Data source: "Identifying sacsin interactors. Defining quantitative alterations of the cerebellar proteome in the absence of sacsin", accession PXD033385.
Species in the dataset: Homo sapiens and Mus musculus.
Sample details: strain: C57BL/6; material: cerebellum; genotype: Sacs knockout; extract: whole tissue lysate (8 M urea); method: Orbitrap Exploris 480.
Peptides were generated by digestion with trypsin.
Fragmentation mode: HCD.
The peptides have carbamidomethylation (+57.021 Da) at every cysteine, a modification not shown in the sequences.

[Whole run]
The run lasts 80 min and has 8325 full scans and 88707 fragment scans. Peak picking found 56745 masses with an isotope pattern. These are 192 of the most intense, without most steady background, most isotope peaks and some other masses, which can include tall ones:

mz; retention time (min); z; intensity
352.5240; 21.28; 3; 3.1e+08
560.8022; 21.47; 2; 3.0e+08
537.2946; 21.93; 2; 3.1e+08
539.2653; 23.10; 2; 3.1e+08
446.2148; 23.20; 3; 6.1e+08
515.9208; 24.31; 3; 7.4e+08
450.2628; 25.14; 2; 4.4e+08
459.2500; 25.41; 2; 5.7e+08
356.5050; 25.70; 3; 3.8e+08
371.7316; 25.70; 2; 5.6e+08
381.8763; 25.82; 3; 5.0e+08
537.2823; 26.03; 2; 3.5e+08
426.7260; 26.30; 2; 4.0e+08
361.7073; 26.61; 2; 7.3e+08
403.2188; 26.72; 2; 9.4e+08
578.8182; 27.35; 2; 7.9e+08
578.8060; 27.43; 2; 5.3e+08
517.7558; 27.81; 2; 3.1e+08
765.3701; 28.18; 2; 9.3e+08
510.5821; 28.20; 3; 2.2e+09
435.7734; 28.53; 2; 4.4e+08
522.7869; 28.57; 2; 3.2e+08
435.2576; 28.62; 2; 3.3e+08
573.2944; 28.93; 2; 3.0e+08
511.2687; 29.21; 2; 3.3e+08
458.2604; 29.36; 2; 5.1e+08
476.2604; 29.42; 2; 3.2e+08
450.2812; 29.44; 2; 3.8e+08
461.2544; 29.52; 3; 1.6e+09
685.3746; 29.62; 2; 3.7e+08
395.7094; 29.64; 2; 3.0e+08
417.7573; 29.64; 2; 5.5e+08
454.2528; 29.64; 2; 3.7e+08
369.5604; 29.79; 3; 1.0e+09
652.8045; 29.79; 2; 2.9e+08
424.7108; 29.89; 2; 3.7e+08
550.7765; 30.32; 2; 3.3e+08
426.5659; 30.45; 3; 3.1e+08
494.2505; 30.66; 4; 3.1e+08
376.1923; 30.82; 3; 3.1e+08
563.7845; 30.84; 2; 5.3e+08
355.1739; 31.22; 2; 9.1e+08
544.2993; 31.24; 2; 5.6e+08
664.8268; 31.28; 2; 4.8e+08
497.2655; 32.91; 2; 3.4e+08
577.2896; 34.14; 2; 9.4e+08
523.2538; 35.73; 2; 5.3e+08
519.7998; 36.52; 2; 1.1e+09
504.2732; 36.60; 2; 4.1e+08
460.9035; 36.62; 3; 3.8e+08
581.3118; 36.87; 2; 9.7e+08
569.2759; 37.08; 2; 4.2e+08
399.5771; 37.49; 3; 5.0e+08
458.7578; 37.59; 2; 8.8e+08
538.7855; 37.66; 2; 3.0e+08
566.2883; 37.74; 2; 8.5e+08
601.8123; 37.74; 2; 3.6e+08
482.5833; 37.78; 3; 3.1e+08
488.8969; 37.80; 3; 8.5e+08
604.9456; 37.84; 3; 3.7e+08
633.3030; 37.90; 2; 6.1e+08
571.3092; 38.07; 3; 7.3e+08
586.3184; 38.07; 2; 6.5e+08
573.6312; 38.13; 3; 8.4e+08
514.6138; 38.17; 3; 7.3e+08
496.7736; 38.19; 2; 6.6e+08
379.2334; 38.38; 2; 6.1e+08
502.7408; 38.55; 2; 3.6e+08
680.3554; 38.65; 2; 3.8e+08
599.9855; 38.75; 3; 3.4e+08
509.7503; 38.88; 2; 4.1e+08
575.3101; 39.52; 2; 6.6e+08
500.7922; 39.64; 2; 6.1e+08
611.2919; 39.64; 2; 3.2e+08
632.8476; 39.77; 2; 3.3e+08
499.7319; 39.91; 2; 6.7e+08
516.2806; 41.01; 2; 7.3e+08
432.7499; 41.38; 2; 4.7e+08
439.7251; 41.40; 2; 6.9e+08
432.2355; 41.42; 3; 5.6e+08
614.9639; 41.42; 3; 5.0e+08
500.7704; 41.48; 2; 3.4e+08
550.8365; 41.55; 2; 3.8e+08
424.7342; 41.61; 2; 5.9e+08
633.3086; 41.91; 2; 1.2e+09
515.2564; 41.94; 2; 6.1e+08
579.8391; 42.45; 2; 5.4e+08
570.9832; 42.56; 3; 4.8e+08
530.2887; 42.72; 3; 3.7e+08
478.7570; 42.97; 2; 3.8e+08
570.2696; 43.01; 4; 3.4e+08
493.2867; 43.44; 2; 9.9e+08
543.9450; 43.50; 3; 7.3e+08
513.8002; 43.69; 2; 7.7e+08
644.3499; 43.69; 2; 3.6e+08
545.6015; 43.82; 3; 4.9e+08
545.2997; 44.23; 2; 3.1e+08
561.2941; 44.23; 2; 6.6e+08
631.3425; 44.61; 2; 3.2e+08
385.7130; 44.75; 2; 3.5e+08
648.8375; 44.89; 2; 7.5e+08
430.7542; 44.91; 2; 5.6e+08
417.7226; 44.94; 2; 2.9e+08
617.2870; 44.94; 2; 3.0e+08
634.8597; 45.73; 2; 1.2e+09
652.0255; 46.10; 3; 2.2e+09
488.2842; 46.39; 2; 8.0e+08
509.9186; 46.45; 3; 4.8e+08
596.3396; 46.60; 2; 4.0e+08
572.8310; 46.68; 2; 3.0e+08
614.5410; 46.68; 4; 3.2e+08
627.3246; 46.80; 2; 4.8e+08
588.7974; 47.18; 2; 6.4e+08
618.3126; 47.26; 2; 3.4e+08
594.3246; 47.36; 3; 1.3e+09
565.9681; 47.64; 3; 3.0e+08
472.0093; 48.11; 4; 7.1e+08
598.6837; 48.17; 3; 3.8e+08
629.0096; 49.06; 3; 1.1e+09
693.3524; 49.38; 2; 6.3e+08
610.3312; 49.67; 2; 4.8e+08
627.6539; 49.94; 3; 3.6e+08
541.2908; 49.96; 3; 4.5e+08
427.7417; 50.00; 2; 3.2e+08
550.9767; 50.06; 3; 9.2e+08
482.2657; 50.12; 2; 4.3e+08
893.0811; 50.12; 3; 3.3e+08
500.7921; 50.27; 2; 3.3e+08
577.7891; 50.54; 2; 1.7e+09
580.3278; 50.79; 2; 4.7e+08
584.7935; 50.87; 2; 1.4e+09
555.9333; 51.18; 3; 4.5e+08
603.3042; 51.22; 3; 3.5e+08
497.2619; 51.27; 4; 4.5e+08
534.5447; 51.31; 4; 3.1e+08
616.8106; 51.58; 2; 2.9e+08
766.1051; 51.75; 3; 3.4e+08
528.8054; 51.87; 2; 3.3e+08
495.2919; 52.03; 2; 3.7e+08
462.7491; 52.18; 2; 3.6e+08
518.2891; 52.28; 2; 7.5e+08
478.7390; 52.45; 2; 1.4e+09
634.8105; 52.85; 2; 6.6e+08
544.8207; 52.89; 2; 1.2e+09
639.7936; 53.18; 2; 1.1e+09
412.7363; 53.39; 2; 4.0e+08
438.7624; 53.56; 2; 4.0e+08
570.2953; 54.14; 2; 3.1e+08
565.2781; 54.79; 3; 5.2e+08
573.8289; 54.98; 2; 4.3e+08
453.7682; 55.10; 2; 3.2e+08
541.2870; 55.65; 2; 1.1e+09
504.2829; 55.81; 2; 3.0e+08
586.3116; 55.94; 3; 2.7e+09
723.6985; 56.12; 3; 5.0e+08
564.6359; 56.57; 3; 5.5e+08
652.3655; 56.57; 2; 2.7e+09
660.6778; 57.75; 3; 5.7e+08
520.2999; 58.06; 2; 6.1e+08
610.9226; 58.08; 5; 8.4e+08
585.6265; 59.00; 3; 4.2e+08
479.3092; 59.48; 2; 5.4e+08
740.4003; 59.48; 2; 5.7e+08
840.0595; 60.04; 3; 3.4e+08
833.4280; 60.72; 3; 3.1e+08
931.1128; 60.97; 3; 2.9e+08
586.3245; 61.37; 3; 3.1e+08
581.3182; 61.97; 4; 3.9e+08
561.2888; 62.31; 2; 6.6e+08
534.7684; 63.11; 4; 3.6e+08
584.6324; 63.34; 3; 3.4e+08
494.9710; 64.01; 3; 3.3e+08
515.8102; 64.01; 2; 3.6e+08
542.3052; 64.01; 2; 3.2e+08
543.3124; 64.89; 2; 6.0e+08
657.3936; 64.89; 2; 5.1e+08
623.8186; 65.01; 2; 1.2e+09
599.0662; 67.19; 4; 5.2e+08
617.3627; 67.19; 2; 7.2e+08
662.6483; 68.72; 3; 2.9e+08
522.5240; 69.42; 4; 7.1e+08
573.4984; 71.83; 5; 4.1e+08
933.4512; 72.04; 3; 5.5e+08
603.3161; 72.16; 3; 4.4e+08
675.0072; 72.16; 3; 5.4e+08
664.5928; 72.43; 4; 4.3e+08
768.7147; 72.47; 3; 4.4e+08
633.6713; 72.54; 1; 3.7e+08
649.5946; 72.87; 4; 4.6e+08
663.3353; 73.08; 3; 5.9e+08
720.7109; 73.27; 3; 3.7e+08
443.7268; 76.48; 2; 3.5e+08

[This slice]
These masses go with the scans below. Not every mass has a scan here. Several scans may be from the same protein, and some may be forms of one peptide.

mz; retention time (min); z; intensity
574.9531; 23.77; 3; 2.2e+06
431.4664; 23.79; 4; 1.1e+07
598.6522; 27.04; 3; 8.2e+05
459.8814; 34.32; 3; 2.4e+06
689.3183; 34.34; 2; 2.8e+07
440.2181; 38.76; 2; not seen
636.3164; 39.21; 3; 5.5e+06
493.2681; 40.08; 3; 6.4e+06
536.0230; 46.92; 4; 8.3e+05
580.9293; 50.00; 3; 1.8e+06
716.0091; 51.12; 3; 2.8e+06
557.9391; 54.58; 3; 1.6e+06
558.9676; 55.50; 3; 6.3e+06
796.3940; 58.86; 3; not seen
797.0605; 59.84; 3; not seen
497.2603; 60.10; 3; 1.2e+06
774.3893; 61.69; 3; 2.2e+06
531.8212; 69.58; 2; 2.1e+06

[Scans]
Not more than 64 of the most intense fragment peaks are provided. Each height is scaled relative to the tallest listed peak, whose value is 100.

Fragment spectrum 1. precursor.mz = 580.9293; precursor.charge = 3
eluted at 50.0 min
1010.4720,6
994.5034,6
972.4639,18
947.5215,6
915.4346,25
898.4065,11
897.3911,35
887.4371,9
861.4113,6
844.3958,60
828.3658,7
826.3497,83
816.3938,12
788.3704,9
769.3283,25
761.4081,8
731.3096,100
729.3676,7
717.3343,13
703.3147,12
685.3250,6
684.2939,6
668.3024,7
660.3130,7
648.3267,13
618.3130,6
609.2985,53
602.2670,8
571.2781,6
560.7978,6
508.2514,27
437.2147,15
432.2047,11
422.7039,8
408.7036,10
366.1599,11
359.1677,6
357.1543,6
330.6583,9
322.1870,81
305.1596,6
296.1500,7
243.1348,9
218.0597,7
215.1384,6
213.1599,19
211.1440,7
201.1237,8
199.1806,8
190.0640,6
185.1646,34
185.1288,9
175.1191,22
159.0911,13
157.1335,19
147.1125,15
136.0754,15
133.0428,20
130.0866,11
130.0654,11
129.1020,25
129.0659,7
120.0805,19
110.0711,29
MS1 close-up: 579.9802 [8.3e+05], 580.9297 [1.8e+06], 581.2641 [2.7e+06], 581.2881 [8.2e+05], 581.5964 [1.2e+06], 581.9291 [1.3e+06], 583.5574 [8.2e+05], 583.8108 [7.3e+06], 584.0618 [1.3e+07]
Possible peptides:
* DGRWSELAGCTADFR (confidence 0.99)
Source protein: Vesicular integral-membrane protein VIP36 (Lman2, Q9DBH5)
Labelled peaks: 175.1191: y1+, 322.1870: y2+, 437.2147: y3+, 508.2514: y4+, 609.2985: y5+, 769.3283: y6+, 826.3497: y7+, 897.3911: y8+, 1010.4720: y9+, 602.2670: b5+, 731.3096: b6+, 366.1599: b6++, 844.3958: b7+, 422.7039: b7++, 915.4346: b8+, 972.4639: b9+, 305.1596: y2-NH3+, 296.1500: y5-H2O++, 357.1543: b6-H2O++, 898.4065: b8-NH3+, 703.3147: a6+, 887.4371: a8+, 129.0659: int. AG, 157.1335: int. LA-CO, 185.1288: int. LA, 190.0640: int. GC-CO, 215.1384: int. EL-CO, 218.0597: int. GC, 243.1348: int. EL, 120.0805: imm. F, 133.0428: imm. C(cam), 159.0911: imm. W

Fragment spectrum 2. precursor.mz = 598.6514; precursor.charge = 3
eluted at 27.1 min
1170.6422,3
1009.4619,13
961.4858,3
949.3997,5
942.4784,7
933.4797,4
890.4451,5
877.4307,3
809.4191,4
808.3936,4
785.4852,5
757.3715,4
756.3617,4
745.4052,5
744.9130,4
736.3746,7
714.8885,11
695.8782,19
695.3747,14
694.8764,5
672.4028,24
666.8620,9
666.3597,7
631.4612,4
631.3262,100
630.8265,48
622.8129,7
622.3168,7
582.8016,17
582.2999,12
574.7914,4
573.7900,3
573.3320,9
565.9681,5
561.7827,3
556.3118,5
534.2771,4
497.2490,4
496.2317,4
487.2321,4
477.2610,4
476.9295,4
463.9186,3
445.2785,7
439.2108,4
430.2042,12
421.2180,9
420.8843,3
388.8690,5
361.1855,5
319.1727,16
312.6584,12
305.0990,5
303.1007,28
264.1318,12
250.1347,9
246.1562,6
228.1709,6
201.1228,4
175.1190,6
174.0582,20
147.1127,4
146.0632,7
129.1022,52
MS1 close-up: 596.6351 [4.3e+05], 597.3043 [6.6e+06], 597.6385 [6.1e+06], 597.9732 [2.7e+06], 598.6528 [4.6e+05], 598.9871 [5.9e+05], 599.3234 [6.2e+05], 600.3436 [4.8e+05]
Possible peptides:
* ARDSPPPSSNIVQGQIK (confidence 0.99)
Source protein: WD repeat-containing protein 7 (Wdr7, Q920I9)
Labelled peaks: 147.1127: y1+, 445.2785: y4+, 573.3320: y5+, 672.4028: y6+, 785.4852: y7+, 1170.6422: y11+, 430.2042: b4+, 264.1318: b5++, 312.6584: b6++, 361.1855: b7++, 808.3936: b8+, 1009.4619: b10+, 561.7827: b11++, 129.1022: y1-H2O+, 556.3118: y5-NH3+, 439.2108: b9-H2O++, 496.2317: b10-H2O++

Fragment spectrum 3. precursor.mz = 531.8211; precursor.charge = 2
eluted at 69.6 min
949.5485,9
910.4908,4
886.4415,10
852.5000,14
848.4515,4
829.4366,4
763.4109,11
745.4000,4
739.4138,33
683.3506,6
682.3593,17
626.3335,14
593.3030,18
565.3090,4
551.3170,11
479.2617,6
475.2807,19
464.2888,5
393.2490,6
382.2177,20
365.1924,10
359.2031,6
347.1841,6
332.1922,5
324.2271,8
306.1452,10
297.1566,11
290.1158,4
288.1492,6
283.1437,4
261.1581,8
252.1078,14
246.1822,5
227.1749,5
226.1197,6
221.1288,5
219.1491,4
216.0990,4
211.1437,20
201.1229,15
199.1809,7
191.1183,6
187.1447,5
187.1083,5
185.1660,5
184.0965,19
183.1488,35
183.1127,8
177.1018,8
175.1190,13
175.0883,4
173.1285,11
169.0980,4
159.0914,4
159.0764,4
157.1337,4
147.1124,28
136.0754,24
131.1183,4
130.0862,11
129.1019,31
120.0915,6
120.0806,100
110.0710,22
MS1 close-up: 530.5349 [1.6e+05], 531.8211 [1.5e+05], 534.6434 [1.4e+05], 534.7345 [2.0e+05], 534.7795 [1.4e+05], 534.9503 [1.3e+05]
Possible peptides:
* IPILFFANK (confidence 0.99)
Source protein: ADP-ribosylation factor-like protein 6 (Arl6, O88848)
Labelled peaks: 147.1124: y1+, 261.1581: y2+, 332.1922: y3+, 479.2617: y4+, 626.3335: y5+, 739.4138: y6+, 852.5000: y7+, 949.5485: y8+, 475.2807: y8++, 211.1437: b2+, 324.2271: b3+, 129.1019: y1-H2O+, 130.0862: y1-NH3+, 183.1488: a2+, 199.1809: int. IL-CO, 227.1749: int. IL, 120.0806: imm. F

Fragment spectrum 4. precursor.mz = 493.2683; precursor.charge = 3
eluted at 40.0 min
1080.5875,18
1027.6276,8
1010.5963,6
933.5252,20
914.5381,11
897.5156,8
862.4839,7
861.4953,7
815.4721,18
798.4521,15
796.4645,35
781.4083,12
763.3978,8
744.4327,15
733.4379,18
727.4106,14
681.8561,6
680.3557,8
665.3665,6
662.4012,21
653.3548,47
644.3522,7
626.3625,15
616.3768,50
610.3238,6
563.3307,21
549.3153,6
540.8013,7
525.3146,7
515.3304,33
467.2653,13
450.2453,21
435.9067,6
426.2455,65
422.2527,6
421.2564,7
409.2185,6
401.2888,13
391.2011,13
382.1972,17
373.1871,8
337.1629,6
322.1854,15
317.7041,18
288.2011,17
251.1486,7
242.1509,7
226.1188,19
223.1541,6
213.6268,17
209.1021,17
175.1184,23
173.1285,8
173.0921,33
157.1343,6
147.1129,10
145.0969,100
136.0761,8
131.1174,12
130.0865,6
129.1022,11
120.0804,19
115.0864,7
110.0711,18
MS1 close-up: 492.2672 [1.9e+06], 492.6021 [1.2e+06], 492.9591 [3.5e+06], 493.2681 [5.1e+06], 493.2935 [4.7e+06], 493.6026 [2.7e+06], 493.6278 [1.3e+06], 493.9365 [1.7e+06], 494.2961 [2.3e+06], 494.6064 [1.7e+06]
Possible peptides:
* TAPQFHGLTVPGPR (confidence 0.99)
Source protein: Apical junction component 1 homolog (Ajm1, A2AJA9)
Labelled peaks: 175.1184: y1+, 426.2455: y4+, 213.6268: y4++, 525.3146: y5+, 626.3625: y6+, 796.4645: y8+, 933.5252: y9+, 467.2653: y9++, 1080.5875: y10+, 540.8013: y10++, 653.3548: y12++, 435.9067: y12+++, 173.0921: b2+, 409.2185: y4-NH3+, 644.3522: y12-H2O++, 680.3557: y13-NH3++, 145.0969: a2+, 242.1509: a3+, 226.1188: int. PQ, 373.1871: int. PQF, 110.0711: imm. H, 120.0804: imm. F

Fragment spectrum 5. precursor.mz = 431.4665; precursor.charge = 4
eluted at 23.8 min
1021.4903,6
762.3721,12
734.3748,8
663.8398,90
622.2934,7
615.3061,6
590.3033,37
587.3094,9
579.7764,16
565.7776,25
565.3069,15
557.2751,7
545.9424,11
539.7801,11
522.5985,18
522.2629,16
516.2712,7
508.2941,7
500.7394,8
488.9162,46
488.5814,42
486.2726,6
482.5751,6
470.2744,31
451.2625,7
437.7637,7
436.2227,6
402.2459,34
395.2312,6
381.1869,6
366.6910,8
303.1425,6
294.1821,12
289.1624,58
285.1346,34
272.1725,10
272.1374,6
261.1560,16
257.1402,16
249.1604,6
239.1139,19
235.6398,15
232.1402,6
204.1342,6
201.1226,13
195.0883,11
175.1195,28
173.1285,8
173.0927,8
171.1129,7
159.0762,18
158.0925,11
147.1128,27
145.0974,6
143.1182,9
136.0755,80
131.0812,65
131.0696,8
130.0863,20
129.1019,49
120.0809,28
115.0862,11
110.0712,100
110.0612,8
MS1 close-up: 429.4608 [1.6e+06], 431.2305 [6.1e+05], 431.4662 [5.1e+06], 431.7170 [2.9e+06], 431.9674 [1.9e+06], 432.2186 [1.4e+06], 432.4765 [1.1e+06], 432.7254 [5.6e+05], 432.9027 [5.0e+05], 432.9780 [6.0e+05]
Possible peptides:
* SATHFTGRYHYLGGR (confidence 0.99)
Source protein: NAD(P)H-hydrate epimerase (Naxe, Q8K4Z3)
Labelled peaks: 175.1195: y1+, 232.1402: y2+, 289.1624: y3+, 402.2459: y4+, 565.3069: y5+, 539.7801: y9++, 590.3033: y10++, 663.8398: y11++, 488.5814: y12+++, 522.2629: y13+++, 545.9424: y14+++, 159.0762: b2+, 1021.4903: b9+, 579.7764: b10++, 158.0925: y1-NH3+, 272.1374: y3-NH3+, 131.0812: a2+, 143.1182: int. LG-CO, 145.0974: int. AT-CO, 171.1129: int. LG, 173.0927: int. AT, 239.1139: int. TH, 257.1402: int. HF-CO, 285.1346: int. HF, 110.0712: imm. H, 120.0809: imm. F, 136.0755: imm. Y, 488.9162: y12+++ M+1, 522.5985: y13+++ M+1

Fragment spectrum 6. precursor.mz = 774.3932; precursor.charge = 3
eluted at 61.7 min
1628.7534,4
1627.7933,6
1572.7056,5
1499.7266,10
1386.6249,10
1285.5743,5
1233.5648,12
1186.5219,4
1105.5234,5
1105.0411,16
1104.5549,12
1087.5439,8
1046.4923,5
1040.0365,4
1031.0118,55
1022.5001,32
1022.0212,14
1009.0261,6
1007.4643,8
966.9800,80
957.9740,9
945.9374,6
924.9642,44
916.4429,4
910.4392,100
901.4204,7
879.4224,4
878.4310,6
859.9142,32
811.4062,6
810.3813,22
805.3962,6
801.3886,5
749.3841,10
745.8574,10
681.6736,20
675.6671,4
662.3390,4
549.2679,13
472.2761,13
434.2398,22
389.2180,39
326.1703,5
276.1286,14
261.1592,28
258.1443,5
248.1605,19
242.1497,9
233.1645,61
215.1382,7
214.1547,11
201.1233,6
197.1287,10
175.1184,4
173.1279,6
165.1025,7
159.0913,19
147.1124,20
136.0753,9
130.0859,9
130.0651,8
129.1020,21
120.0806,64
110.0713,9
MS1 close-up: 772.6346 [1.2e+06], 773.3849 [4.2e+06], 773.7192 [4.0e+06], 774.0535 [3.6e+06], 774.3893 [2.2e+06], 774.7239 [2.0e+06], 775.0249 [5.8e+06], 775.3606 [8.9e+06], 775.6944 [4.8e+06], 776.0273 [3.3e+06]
Possible peptides:
* LFQLTVERTPEEESIDWTK (confidence 0.99)
Source protein: Vesicular integral-membrane protein VIP36 (Lman2, Q9DBH5)
Labelled peaks: 147.1124: y1+, 248.1605: y2+, 434.2398: y3+, 549.2679: y4+, 749.3841: y6+, 878.4310: y7+, 1007.4643: y8+, 1233.5648: y10+, 745.8574: y12++, 810.3813: y13++, 859.9142: y14++, 910.4392: y15++, 966.9800: y16++, 1031.0118: y17++, 1104.5549: y18++, 261.1592: b2+, 389.2180: b3+, 129.1020: y1-H2O+, 130.0859: y1-NH3+, 957.9740: y16-H2O++, 1022.5001: y17-NH3++, 233.1645: a2+, 173.1279: int. TV-CO, 197.1287: int. LT-H2O, 201.1233: int. TV, 214.1547: int. QL-CO, 215.1382: int. LT, 242.1497: int. QL, 120.0806: imm. F, 159.0913: imm. W

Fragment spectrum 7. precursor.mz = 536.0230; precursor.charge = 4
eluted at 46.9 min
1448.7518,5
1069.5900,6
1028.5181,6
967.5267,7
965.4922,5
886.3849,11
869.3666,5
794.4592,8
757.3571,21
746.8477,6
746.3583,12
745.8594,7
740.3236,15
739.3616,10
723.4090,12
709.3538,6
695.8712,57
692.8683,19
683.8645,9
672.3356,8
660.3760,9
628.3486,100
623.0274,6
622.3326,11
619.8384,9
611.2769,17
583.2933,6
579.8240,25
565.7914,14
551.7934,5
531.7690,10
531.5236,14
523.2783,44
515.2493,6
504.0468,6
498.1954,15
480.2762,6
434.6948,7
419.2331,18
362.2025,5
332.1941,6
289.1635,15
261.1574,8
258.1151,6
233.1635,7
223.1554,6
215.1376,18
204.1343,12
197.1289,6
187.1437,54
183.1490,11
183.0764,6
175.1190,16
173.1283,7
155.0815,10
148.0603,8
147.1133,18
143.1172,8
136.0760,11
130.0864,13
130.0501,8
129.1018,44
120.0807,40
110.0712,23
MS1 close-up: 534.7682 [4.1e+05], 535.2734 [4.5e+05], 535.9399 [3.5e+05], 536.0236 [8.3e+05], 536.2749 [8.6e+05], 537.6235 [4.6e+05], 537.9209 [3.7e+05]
Possible peptides:
* QDRDLEEPINFRLPENR (confidence 0.99)
Source protein: Interleukin-1 receptor accessory protein (Il1rap, Q61730)
Labelled peaks: 175.1190: y1+, 289.1635: y2+, 515.2493: y4+, 628.3486: y5+, 523.2783: y8++, 579.8240: y9++, 419.2331: y10+++, 692.8683: y11++, 258.1151: b4++, 757.3571: b6+, 886.3849: b7+, 1028.5181: y8-NH3+, 619.8384: y10-NH3++, 683.8645: y11-H2O++, 498.1954: b4-NH3+, 611.2769: b5-NH3+, 740.3236: b6-NH3+, 869.3666: b7-NH3+, 434.6948: b7-H2O++, 531.5236: p-H2O++++, 531.7690: p-NH3++++, 120.0807: imm. F

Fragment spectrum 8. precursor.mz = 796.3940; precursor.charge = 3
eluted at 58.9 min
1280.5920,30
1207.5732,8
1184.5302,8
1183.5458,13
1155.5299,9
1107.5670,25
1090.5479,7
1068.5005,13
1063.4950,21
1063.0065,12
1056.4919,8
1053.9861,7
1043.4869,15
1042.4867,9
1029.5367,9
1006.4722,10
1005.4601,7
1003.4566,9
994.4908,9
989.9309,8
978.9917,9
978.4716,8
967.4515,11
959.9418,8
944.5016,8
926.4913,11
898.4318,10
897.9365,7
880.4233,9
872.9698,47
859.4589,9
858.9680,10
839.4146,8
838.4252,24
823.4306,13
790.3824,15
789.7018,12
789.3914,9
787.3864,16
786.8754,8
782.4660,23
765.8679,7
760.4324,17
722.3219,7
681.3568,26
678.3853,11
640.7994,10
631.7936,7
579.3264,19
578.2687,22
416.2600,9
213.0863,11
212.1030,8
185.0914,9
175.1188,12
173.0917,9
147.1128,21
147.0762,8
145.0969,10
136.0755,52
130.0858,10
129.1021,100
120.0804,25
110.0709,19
Possible peptides:
* KYQLNLPSYPDTECVYRLQ (confidence 0.99)
Source protein: NAD(P)H-hydrate epimerase (Naxe, Q8K4Z3)
Labelled peaks: 147.0762: y1+, 416.2600: y3+, 579.3264: y4+, 678.3853: y5+, 838.4252: y6+, 967.4515: y7+, 1068.5005: y8+, 1183.5458: y9+, 1280.5920: y10+, 640.7994: y10++, 722.3219: y11++, 760.4324: b6+, 944.5016: b8+, 1107.5670: b9+, 631.7936: y10-H2O++, 926.4913: b8-H2O+, 1090.5479: b9-NH3+, 790.3824: p-H2O+++, 136.0755: imm. Y

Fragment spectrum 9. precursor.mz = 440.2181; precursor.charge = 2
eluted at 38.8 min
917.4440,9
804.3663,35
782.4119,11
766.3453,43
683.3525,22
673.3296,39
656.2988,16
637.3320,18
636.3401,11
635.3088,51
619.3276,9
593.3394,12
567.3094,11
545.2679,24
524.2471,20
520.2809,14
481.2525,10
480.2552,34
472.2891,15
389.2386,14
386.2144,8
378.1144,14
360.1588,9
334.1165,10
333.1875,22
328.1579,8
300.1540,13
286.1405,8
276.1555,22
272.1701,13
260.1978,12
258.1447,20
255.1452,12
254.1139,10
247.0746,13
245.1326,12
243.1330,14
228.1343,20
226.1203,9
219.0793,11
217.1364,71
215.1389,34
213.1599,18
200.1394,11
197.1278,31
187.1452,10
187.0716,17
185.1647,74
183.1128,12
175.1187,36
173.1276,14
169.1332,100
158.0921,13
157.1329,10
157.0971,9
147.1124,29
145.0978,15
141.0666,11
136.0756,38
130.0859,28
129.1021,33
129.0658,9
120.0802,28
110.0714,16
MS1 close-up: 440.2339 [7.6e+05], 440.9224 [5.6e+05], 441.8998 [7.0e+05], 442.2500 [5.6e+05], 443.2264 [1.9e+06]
Possible peptides:
* LMDMLEK (confidence 0.99)
Source protein: Kinase suppressor of Ras 2 (Ksr2, Q3UVC0) (or a close relative)
Labelled peaks: 147.1124: y1+, 276.1555: y2+, 389.2386: y3+, 520.2809: y4+, 635.3088: y5+, 766.3453: y6+, 245.1326: b2+, 360.1588: b3+, 129.1021: y1-H2O+, 130.0859: y1-NH3+, 258.1447: y2-H2O+, 217.1364: a2+, 378.1144: int. MDM

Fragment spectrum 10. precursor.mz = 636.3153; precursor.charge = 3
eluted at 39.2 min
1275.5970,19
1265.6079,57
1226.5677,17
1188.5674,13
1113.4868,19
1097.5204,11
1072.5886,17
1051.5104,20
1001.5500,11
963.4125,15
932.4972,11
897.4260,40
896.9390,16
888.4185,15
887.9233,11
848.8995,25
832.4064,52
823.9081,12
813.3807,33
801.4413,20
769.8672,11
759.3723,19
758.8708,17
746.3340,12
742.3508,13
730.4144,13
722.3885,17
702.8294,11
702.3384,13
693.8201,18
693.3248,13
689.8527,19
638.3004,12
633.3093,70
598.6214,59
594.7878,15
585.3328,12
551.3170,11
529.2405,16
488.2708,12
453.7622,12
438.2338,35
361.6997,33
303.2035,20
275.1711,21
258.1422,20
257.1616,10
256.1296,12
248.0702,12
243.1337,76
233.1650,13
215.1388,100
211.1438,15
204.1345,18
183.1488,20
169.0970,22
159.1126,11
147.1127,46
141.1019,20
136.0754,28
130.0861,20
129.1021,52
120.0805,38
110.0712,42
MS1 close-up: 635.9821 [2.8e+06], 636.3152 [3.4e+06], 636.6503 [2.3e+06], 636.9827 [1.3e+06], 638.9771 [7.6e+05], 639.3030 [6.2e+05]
Possible peptides:
* LPASCLPASDSFRSDVGK (confidence 0.99)
Source protein: WD repeat-containing protein 7 (Wdr7, Q920I9)
Labelled peaks: 147.1127: y1+, 204.1345: y2+, 303.2035: y3+, 1097.5204: y10+, 1265.6079: y12+, 633.3093: y12++, 689.8527: y13++, 769.8672: y14++, 813.3807: y15++, 848.8995: y16++, 897.4260: y17++, 598.6214: y17+++, 211.1438: b2+, 529.2405: b5+, 129.1021: y1-H2O+, 130.0861: y1-NH3+, 888.4185: y17-H2O++, 693.3248: b13-NH3++, 183.1488: a2+, 256.1296: int. PAS, 120.0805: imm. F, 693.8201: b13-NH3++ M+1
Probable second peptide in the scan: IEFLQSHENQEIYQK/3 at m/z 635.98, with 243.1337: b2+, 275.1711: y2+, 438.2338: y3+, 551.3170: y4+, 1051.5104: y8+, 1188.5674: y9+, 1275.5970: y10+

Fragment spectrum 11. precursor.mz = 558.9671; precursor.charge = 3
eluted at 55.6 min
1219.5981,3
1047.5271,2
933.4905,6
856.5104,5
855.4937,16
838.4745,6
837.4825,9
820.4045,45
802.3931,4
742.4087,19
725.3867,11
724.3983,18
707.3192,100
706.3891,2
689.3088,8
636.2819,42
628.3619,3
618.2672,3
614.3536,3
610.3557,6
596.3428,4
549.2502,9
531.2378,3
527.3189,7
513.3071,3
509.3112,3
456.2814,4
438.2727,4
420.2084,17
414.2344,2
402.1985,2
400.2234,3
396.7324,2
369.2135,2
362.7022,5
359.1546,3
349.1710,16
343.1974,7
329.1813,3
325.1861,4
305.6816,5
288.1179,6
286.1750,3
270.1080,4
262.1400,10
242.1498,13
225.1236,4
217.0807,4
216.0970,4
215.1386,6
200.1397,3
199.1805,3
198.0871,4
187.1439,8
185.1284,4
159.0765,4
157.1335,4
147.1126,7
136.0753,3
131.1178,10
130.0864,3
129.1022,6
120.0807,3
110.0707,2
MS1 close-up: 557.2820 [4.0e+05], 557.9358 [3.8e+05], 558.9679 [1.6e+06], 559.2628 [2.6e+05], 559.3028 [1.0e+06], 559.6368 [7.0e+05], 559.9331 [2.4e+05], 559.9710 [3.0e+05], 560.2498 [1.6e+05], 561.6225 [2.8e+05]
Possible peptides:
* LQTLATNLLASEASDK (confidence 0.99)
Source protein: WD repeat-containing protein 7 (Wdr7, Q920I9)
Labelled peaks: 147.1126: y1+, 262.1400: y2+, 349.1710: y3+, 420.2084: y4+, 549.2502: y5+, 636.2819: y6+, 707.3192: y7+, 820.4045: y8+, 933.4905: y9+, 1047.5271: y10+, 242.1498: b2+, 343.1974: b3+, 456.2814: b4+, 527.3189: b5+, 628.3619: b6+, 742.4087: b7+, 855.4937: b8+, 129.1022: y1-H2O+, 130.0864: y1-NH3+, 402.1985: y4-H2O+, 531.2378: y5-H2O+, 618.2672: y6-H2O+, 689.3088: y7-H2O+, 802.3931: y8-H2O+, 225.1236: b2-NH3+, 325.1861: b3-H2O+, 438.2727: b4-H2O+, 509.3112: b5-H2O+, 610.3557: b6-H2O+, 724.3983: b7-H2O+, 725.3867: b7-NH3+, 837.4825: b8-H2O+, 157.1335: int. LA-CO, 159.0765: int. AS, 185.1284: int. LA, 187.1439: int. TL-CO, 198.0871: int. TN-H2O, 215.1386: int. TL, 216.0970: int. TN, 217.0807: int. SE, 270.1080: int. ASE-H2O, 286.1750: int. TLA, 288.1179: int. ASE, 329.1813: int. TNL, 359.1546: int. ASEA, 414.2344: int. QTLA

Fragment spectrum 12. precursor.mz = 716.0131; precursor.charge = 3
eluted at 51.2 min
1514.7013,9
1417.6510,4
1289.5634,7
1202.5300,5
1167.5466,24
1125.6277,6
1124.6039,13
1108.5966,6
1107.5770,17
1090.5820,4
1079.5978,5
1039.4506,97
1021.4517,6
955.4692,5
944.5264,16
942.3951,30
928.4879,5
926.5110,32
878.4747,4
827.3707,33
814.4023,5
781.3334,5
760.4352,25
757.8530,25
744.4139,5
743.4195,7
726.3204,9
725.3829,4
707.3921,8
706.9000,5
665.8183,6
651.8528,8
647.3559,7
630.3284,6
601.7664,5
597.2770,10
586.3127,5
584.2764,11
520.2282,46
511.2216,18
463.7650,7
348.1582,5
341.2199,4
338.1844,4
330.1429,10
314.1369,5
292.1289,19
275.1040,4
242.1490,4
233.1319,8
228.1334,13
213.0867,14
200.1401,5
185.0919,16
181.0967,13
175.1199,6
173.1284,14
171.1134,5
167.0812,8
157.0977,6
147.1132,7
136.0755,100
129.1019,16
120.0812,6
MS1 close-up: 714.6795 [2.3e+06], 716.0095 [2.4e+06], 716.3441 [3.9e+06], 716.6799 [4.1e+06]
Against scan 8, this peptide measures about 241.14 Da lighter. Recurring here: that scan's b6+ and b9+. Shifted by that mass: that scan's y3+ to 175.1199 (y1+ here), y4+ to 338.1844 (y2+ here), y6+ to 597.2770 (y4+ here), y7+ to 726.3204 (y5+ here), y8+ to 827.3707 (y6+ here).
Possible peptides:
* KYQLNLPSYPDTECVYR (confidence 0.99)
Source protein: NAD(P)H-hydrate epimerase (Naxe, Q8K4Z3)
Labelled peaks: 175.1199: y1+, 338.1844: y2+, 597.2770: y4+, 726.3204: y5+, 827.3707: y6+, 942.3951: y7+, 1039.4506: y8+, 520.2282: y8++, 1202.5300: y9+, 601.7664: y9++, 1289.5634: y10+, 647.3559: b5+, 760.4352: b6+, 944.5264: b8+, 1107.5770: b9+, 1021.4517: y8-H2O+, 511.2216: y8-H2O++, 630.3284: b5-NH3+, 743.4195: b6-NH3+, 926.5110: b8-H2O+, 463.7650: b8-H2O++, 157.0977: int. PS-CO, 167.0812: int. PS-H2O, 185.0919: int. PS, 200.1401: int. LN-CO, 213.0867: int. PD, 228.1334: int. LN, 242.1490: int. QL, 292.1289: int. YQ, 314.1369: int. PDT, 330.1429: int. PSY-H2O, 341.2199: int. LNL, 348.1582: int. PSY, 136.0755: imm. Y

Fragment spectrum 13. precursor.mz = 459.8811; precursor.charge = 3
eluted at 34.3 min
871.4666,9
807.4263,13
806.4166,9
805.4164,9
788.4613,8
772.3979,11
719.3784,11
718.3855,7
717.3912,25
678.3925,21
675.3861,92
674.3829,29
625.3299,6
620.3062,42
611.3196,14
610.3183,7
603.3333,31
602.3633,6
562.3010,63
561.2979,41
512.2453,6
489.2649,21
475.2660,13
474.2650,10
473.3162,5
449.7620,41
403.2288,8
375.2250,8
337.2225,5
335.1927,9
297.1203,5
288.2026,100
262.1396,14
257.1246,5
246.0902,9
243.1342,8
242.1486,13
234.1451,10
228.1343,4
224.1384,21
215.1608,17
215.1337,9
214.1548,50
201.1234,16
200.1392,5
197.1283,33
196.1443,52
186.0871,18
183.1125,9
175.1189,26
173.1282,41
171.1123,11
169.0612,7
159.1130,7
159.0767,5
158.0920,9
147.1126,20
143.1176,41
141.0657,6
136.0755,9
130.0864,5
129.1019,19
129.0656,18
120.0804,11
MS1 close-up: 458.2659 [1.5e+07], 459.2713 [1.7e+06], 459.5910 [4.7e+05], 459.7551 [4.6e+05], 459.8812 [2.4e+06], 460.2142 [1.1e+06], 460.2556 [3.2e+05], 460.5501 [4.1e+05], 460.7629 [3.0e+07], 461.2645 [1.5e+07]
Possible peptides:
* ANAGEESVMNLDK (confidence 0.90)
Source protein: Succinate dehydrogenase [ubiquinone] flavoprotein subunit, mitochondrial (Sdha, Q8K2B3)
Labelled peaks: 147.1126: y1+, 262.1396: y2+, 375.2250: y3+, 489.2649: y4+, 620.3062: y5+, 719.3784: y6+, 186.0871: b2+, 257.1246: b3+, 129.1019: y1-H2O+, 130.0864: y1-NH3+, 169.0612: b2-NH3+, 297.1203: b4-NH3+, 158.0920: a2+

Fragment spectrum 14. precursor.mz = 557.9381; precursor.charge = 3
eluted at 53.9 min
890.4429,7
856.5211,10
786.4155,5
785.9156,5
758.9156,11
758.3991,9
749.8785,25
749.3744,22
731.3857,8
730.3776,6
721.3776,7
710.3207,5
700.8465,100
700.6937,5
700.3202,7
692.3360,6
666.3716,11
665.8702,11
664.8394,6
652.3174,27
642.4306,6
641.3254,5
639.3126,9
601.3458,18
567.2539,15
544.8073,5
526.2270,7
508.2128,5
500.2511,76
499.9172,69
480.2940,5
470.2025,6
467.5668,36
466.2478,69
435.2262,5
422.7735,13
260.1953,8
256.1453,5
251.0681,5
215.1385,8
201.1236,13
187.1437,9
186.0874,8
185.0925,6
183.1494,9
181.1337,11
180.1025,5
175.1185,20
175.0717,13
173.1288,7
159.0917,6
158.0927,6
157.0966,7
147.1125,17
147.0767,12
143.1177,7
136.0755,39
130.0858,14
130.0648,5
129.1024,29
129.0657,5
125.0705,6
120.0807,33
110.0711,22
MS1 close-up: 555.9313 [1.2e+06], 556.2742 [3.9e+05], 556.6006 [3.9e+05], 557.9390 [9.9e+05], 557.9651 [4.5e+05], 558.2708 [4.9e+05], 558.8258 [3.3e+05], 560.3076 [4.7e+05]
Possible peptides:
* SSPPWADWGPRPYR (confidence 0.90)
Source protein: Apical junction component 1 homolog (Ajm1, A2AJA9)
Labelled peaks: 175.1185: y1+, 466.2478: y7++, 652.3174: y10++, 700.8465: y11++, 467.5668: y11+++, 749.3744: y12++, 499.9172: y12+++, 175.0717: b2+, 158.0927: y1-NH3+, 692.3360: y11-NH3++, 147.0767: a2+, 470.2025: int. PWAD, 567.2539: int. PPWAD, 136.0755: imm. Y, 159.0917: imm. W, 500.2511: y12+++ M+1, 749.8785: y12++ M+1

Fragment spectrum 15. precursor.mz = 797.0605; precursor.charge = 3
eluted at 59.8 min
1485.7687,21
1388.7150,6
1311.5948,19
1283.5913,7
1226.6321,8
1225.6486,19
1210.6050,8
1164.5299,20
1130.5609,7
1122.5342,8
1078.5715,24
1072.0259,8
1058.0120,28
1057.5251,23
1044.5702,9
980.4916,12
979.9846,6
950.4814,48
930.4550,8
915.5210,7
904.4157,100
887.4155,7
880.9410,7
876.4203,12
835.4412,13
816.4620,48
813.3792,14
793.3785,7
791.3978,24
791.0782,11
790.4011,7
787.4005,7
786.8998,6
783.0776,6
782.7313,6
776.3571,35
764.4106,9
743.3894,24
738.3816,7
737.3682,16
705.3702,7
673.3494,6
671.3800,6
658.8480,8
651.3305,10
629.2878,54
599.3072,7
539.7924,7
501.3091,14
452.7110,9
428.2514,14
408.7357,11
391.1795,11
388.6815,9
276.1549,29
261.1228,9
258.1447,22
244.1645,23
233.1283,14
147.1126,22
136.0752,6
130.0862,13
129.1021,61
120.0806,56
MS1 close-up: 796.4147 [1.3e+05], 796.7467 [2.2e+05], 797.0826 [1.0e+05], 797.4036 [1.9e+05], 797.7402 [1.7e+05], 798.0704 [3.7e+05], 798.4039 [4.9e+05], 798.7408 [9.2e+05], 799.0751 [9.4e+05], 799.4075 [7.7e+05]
Possible peptides:
* REVEDFQPYFKGEIFLDEK (confidence 0.99)
Source protein: Peroxiredoxin-like 2A (Prxl2a, Q9CYH2)
Labelled peaks: 147.1126: y1+, 276.1549: y2+, 391.1795: y3+, 651.3305: y5+, 764.4106: y6+, 950.4814: y8+, 1078.5715: y9+, 539.7924: y9++, 1225.6486: y10+, 1388.7150: y11+, 1485.7687: y12+, 743.3894: y12++, 880.9410: y14++, 629.2878: b5+, 776.3571: b6+, 388.6815: b6++, 904.4157: b7+, 452.7110: b7++, 1164.5299: b9+, 1311.5948: b10+, 813.3792: b13++, 1057.5251: b17++, 129.1021: y1-H2O+, 130.0862: y1-NH3+, 258.1447: y2-H2O+, 876.4203: y7-NH3+, 791.3978: p-NH3+++, 233.1283: int. PY-CO, 261.1228: int. PY, 428.2514: int. KGEI, 120.0806: imm. F, 136.0752: imm. Y

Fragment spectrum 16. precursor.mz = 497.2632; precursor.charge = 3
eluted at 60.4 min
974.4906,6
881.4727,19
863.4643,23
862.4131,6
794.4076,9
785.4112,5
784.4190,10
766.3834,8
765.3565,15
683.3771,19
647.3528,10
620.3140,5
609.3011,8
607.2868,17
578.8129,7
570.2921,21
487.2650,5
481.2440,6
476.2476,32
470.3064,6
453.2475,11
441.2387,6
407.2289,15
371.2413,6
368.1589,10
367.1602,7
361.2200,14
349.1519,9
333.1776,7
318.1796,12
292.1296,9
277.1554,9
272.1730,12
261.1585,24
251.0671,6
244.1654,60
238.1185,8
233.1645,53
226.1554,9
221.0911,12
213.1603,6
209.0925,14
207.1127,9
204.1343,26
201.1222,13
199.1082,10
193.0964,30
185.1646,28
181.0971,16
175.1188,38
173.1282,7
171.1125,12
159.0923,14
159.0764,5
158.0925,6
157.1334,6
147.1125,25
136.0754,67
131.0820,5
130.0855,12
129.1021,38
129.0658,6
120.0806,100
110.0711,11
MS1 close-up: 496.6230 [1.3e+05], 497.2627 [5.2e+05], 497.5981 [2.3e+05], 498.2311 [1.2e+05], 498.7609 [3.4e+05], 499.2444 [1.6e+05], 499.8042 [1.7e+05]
Possible peptides:
* LFGYQPTIYYPK (confidence 0.99)
Source protein: NAD(P)H-hydrate epimerase (Naxe, Q8K4Z3)
Labelled peaks: 147.1125: y1+, 244.1654: y2+, 407.2289: y3+, 570.2921: y4+, 683.3771: y5+, 784.4190: y6+, 881.4727: y7+, 441.2387: y7++, 261.1585: b2+, 318.1796: b3+, 481.2440: b4+, 609.3011: b5+, 129.1021: y1-H2O+, 130.0855: y1-NH3+, 226.1554: y2-H2O+, 863.4643: y7-H2O+, 233.1645: a2+, 453.2475: a4+, 171.1125: int. PT-CO, 181.0971: int. PT-H2O, 193.0964: int. GY-CO, 199.1082: int. PT, 221.0911: int. GY, 277.1554: int. IY, 292.1296: int. YQ, 349.1519: int. GYQ, 368.1589: int. FGY, 120.0806: imm. F, 136.0754: imm. Y

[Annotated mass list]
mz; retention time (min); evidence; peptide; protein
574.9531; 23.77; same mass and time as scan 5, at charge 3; SATHFTGRYHYLGGR; Naxe
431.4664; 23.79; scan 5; SATHFTGRYHYLGGR; Naxe
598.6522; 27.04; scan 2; ARDSPPPSSNIVQGQIK; Wdr7
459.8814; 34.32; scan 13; ANAGEESVMNLDK; Sdha
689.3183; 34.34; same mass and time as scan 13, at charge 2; ANAGEESVMNLDK; Sdha
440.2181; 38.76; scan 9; LMDMLEK; Ksr2 (or a close relative)
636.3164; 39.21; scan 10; LPASCLPASDSFRSDVGK; Wdr7
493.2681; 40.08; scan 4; TAPQFHGLTVPGPR; Ajm1
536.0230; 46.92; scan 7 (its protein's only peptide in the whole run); QDRDLEEPINFRLPENR; Il1rap (rests on one peptide)
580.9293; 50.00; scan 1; DGRWSELAGCTADFR; Lman2
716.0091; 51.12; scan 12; KYQLNLPSYPDTECVYR; Naxe
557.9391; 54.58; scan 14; SSPPWADWGPRPYR; Ajm1
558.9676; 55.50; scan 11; LQTLATNLLASEASDK; Wdr7
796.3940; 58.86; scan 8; KYQLNLPSYPDTECVYRLQ; Naxe
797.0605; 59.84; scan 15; REVEDFQPYFKGEIFLDEK; Prxl2a
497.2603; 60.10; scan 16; LFGYQPTIYYPK; Naxe
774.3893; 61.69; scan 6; LFQLTVERTPEEESIDWTK; Lman2
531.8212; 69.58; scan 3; IPILFFANK; Arl6

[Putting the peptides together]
- Scans 1 and 6: 2 peptides of Vesicular integral-membrane protein VIP36 (Lman2, Q9DBH5). These scans cover residues 195-209 and 275-293 of its 358 residues.
- Scans 2, 10 and 11: 3 peptides of WD repeat-containing protein 7 (Wdr7, Q920I9). These scans cover residues 285-302, 648-663 and 932-948 of its 1489 residues.
- Scans 4 and 14: 2 peptides of Apical junction component 1 homolog (Ajm1, A2AJA9). These scans cover residues 218-231 and 397-410 of its 974 residues.
- Scans 5, 8, 12 and 16: 4 peptides of NAD(P)H-hydrate epimerase (Naxe, Q8K4Z3). These scans cover residues 127-138, 241-255 and 264-282 of its 282 residues.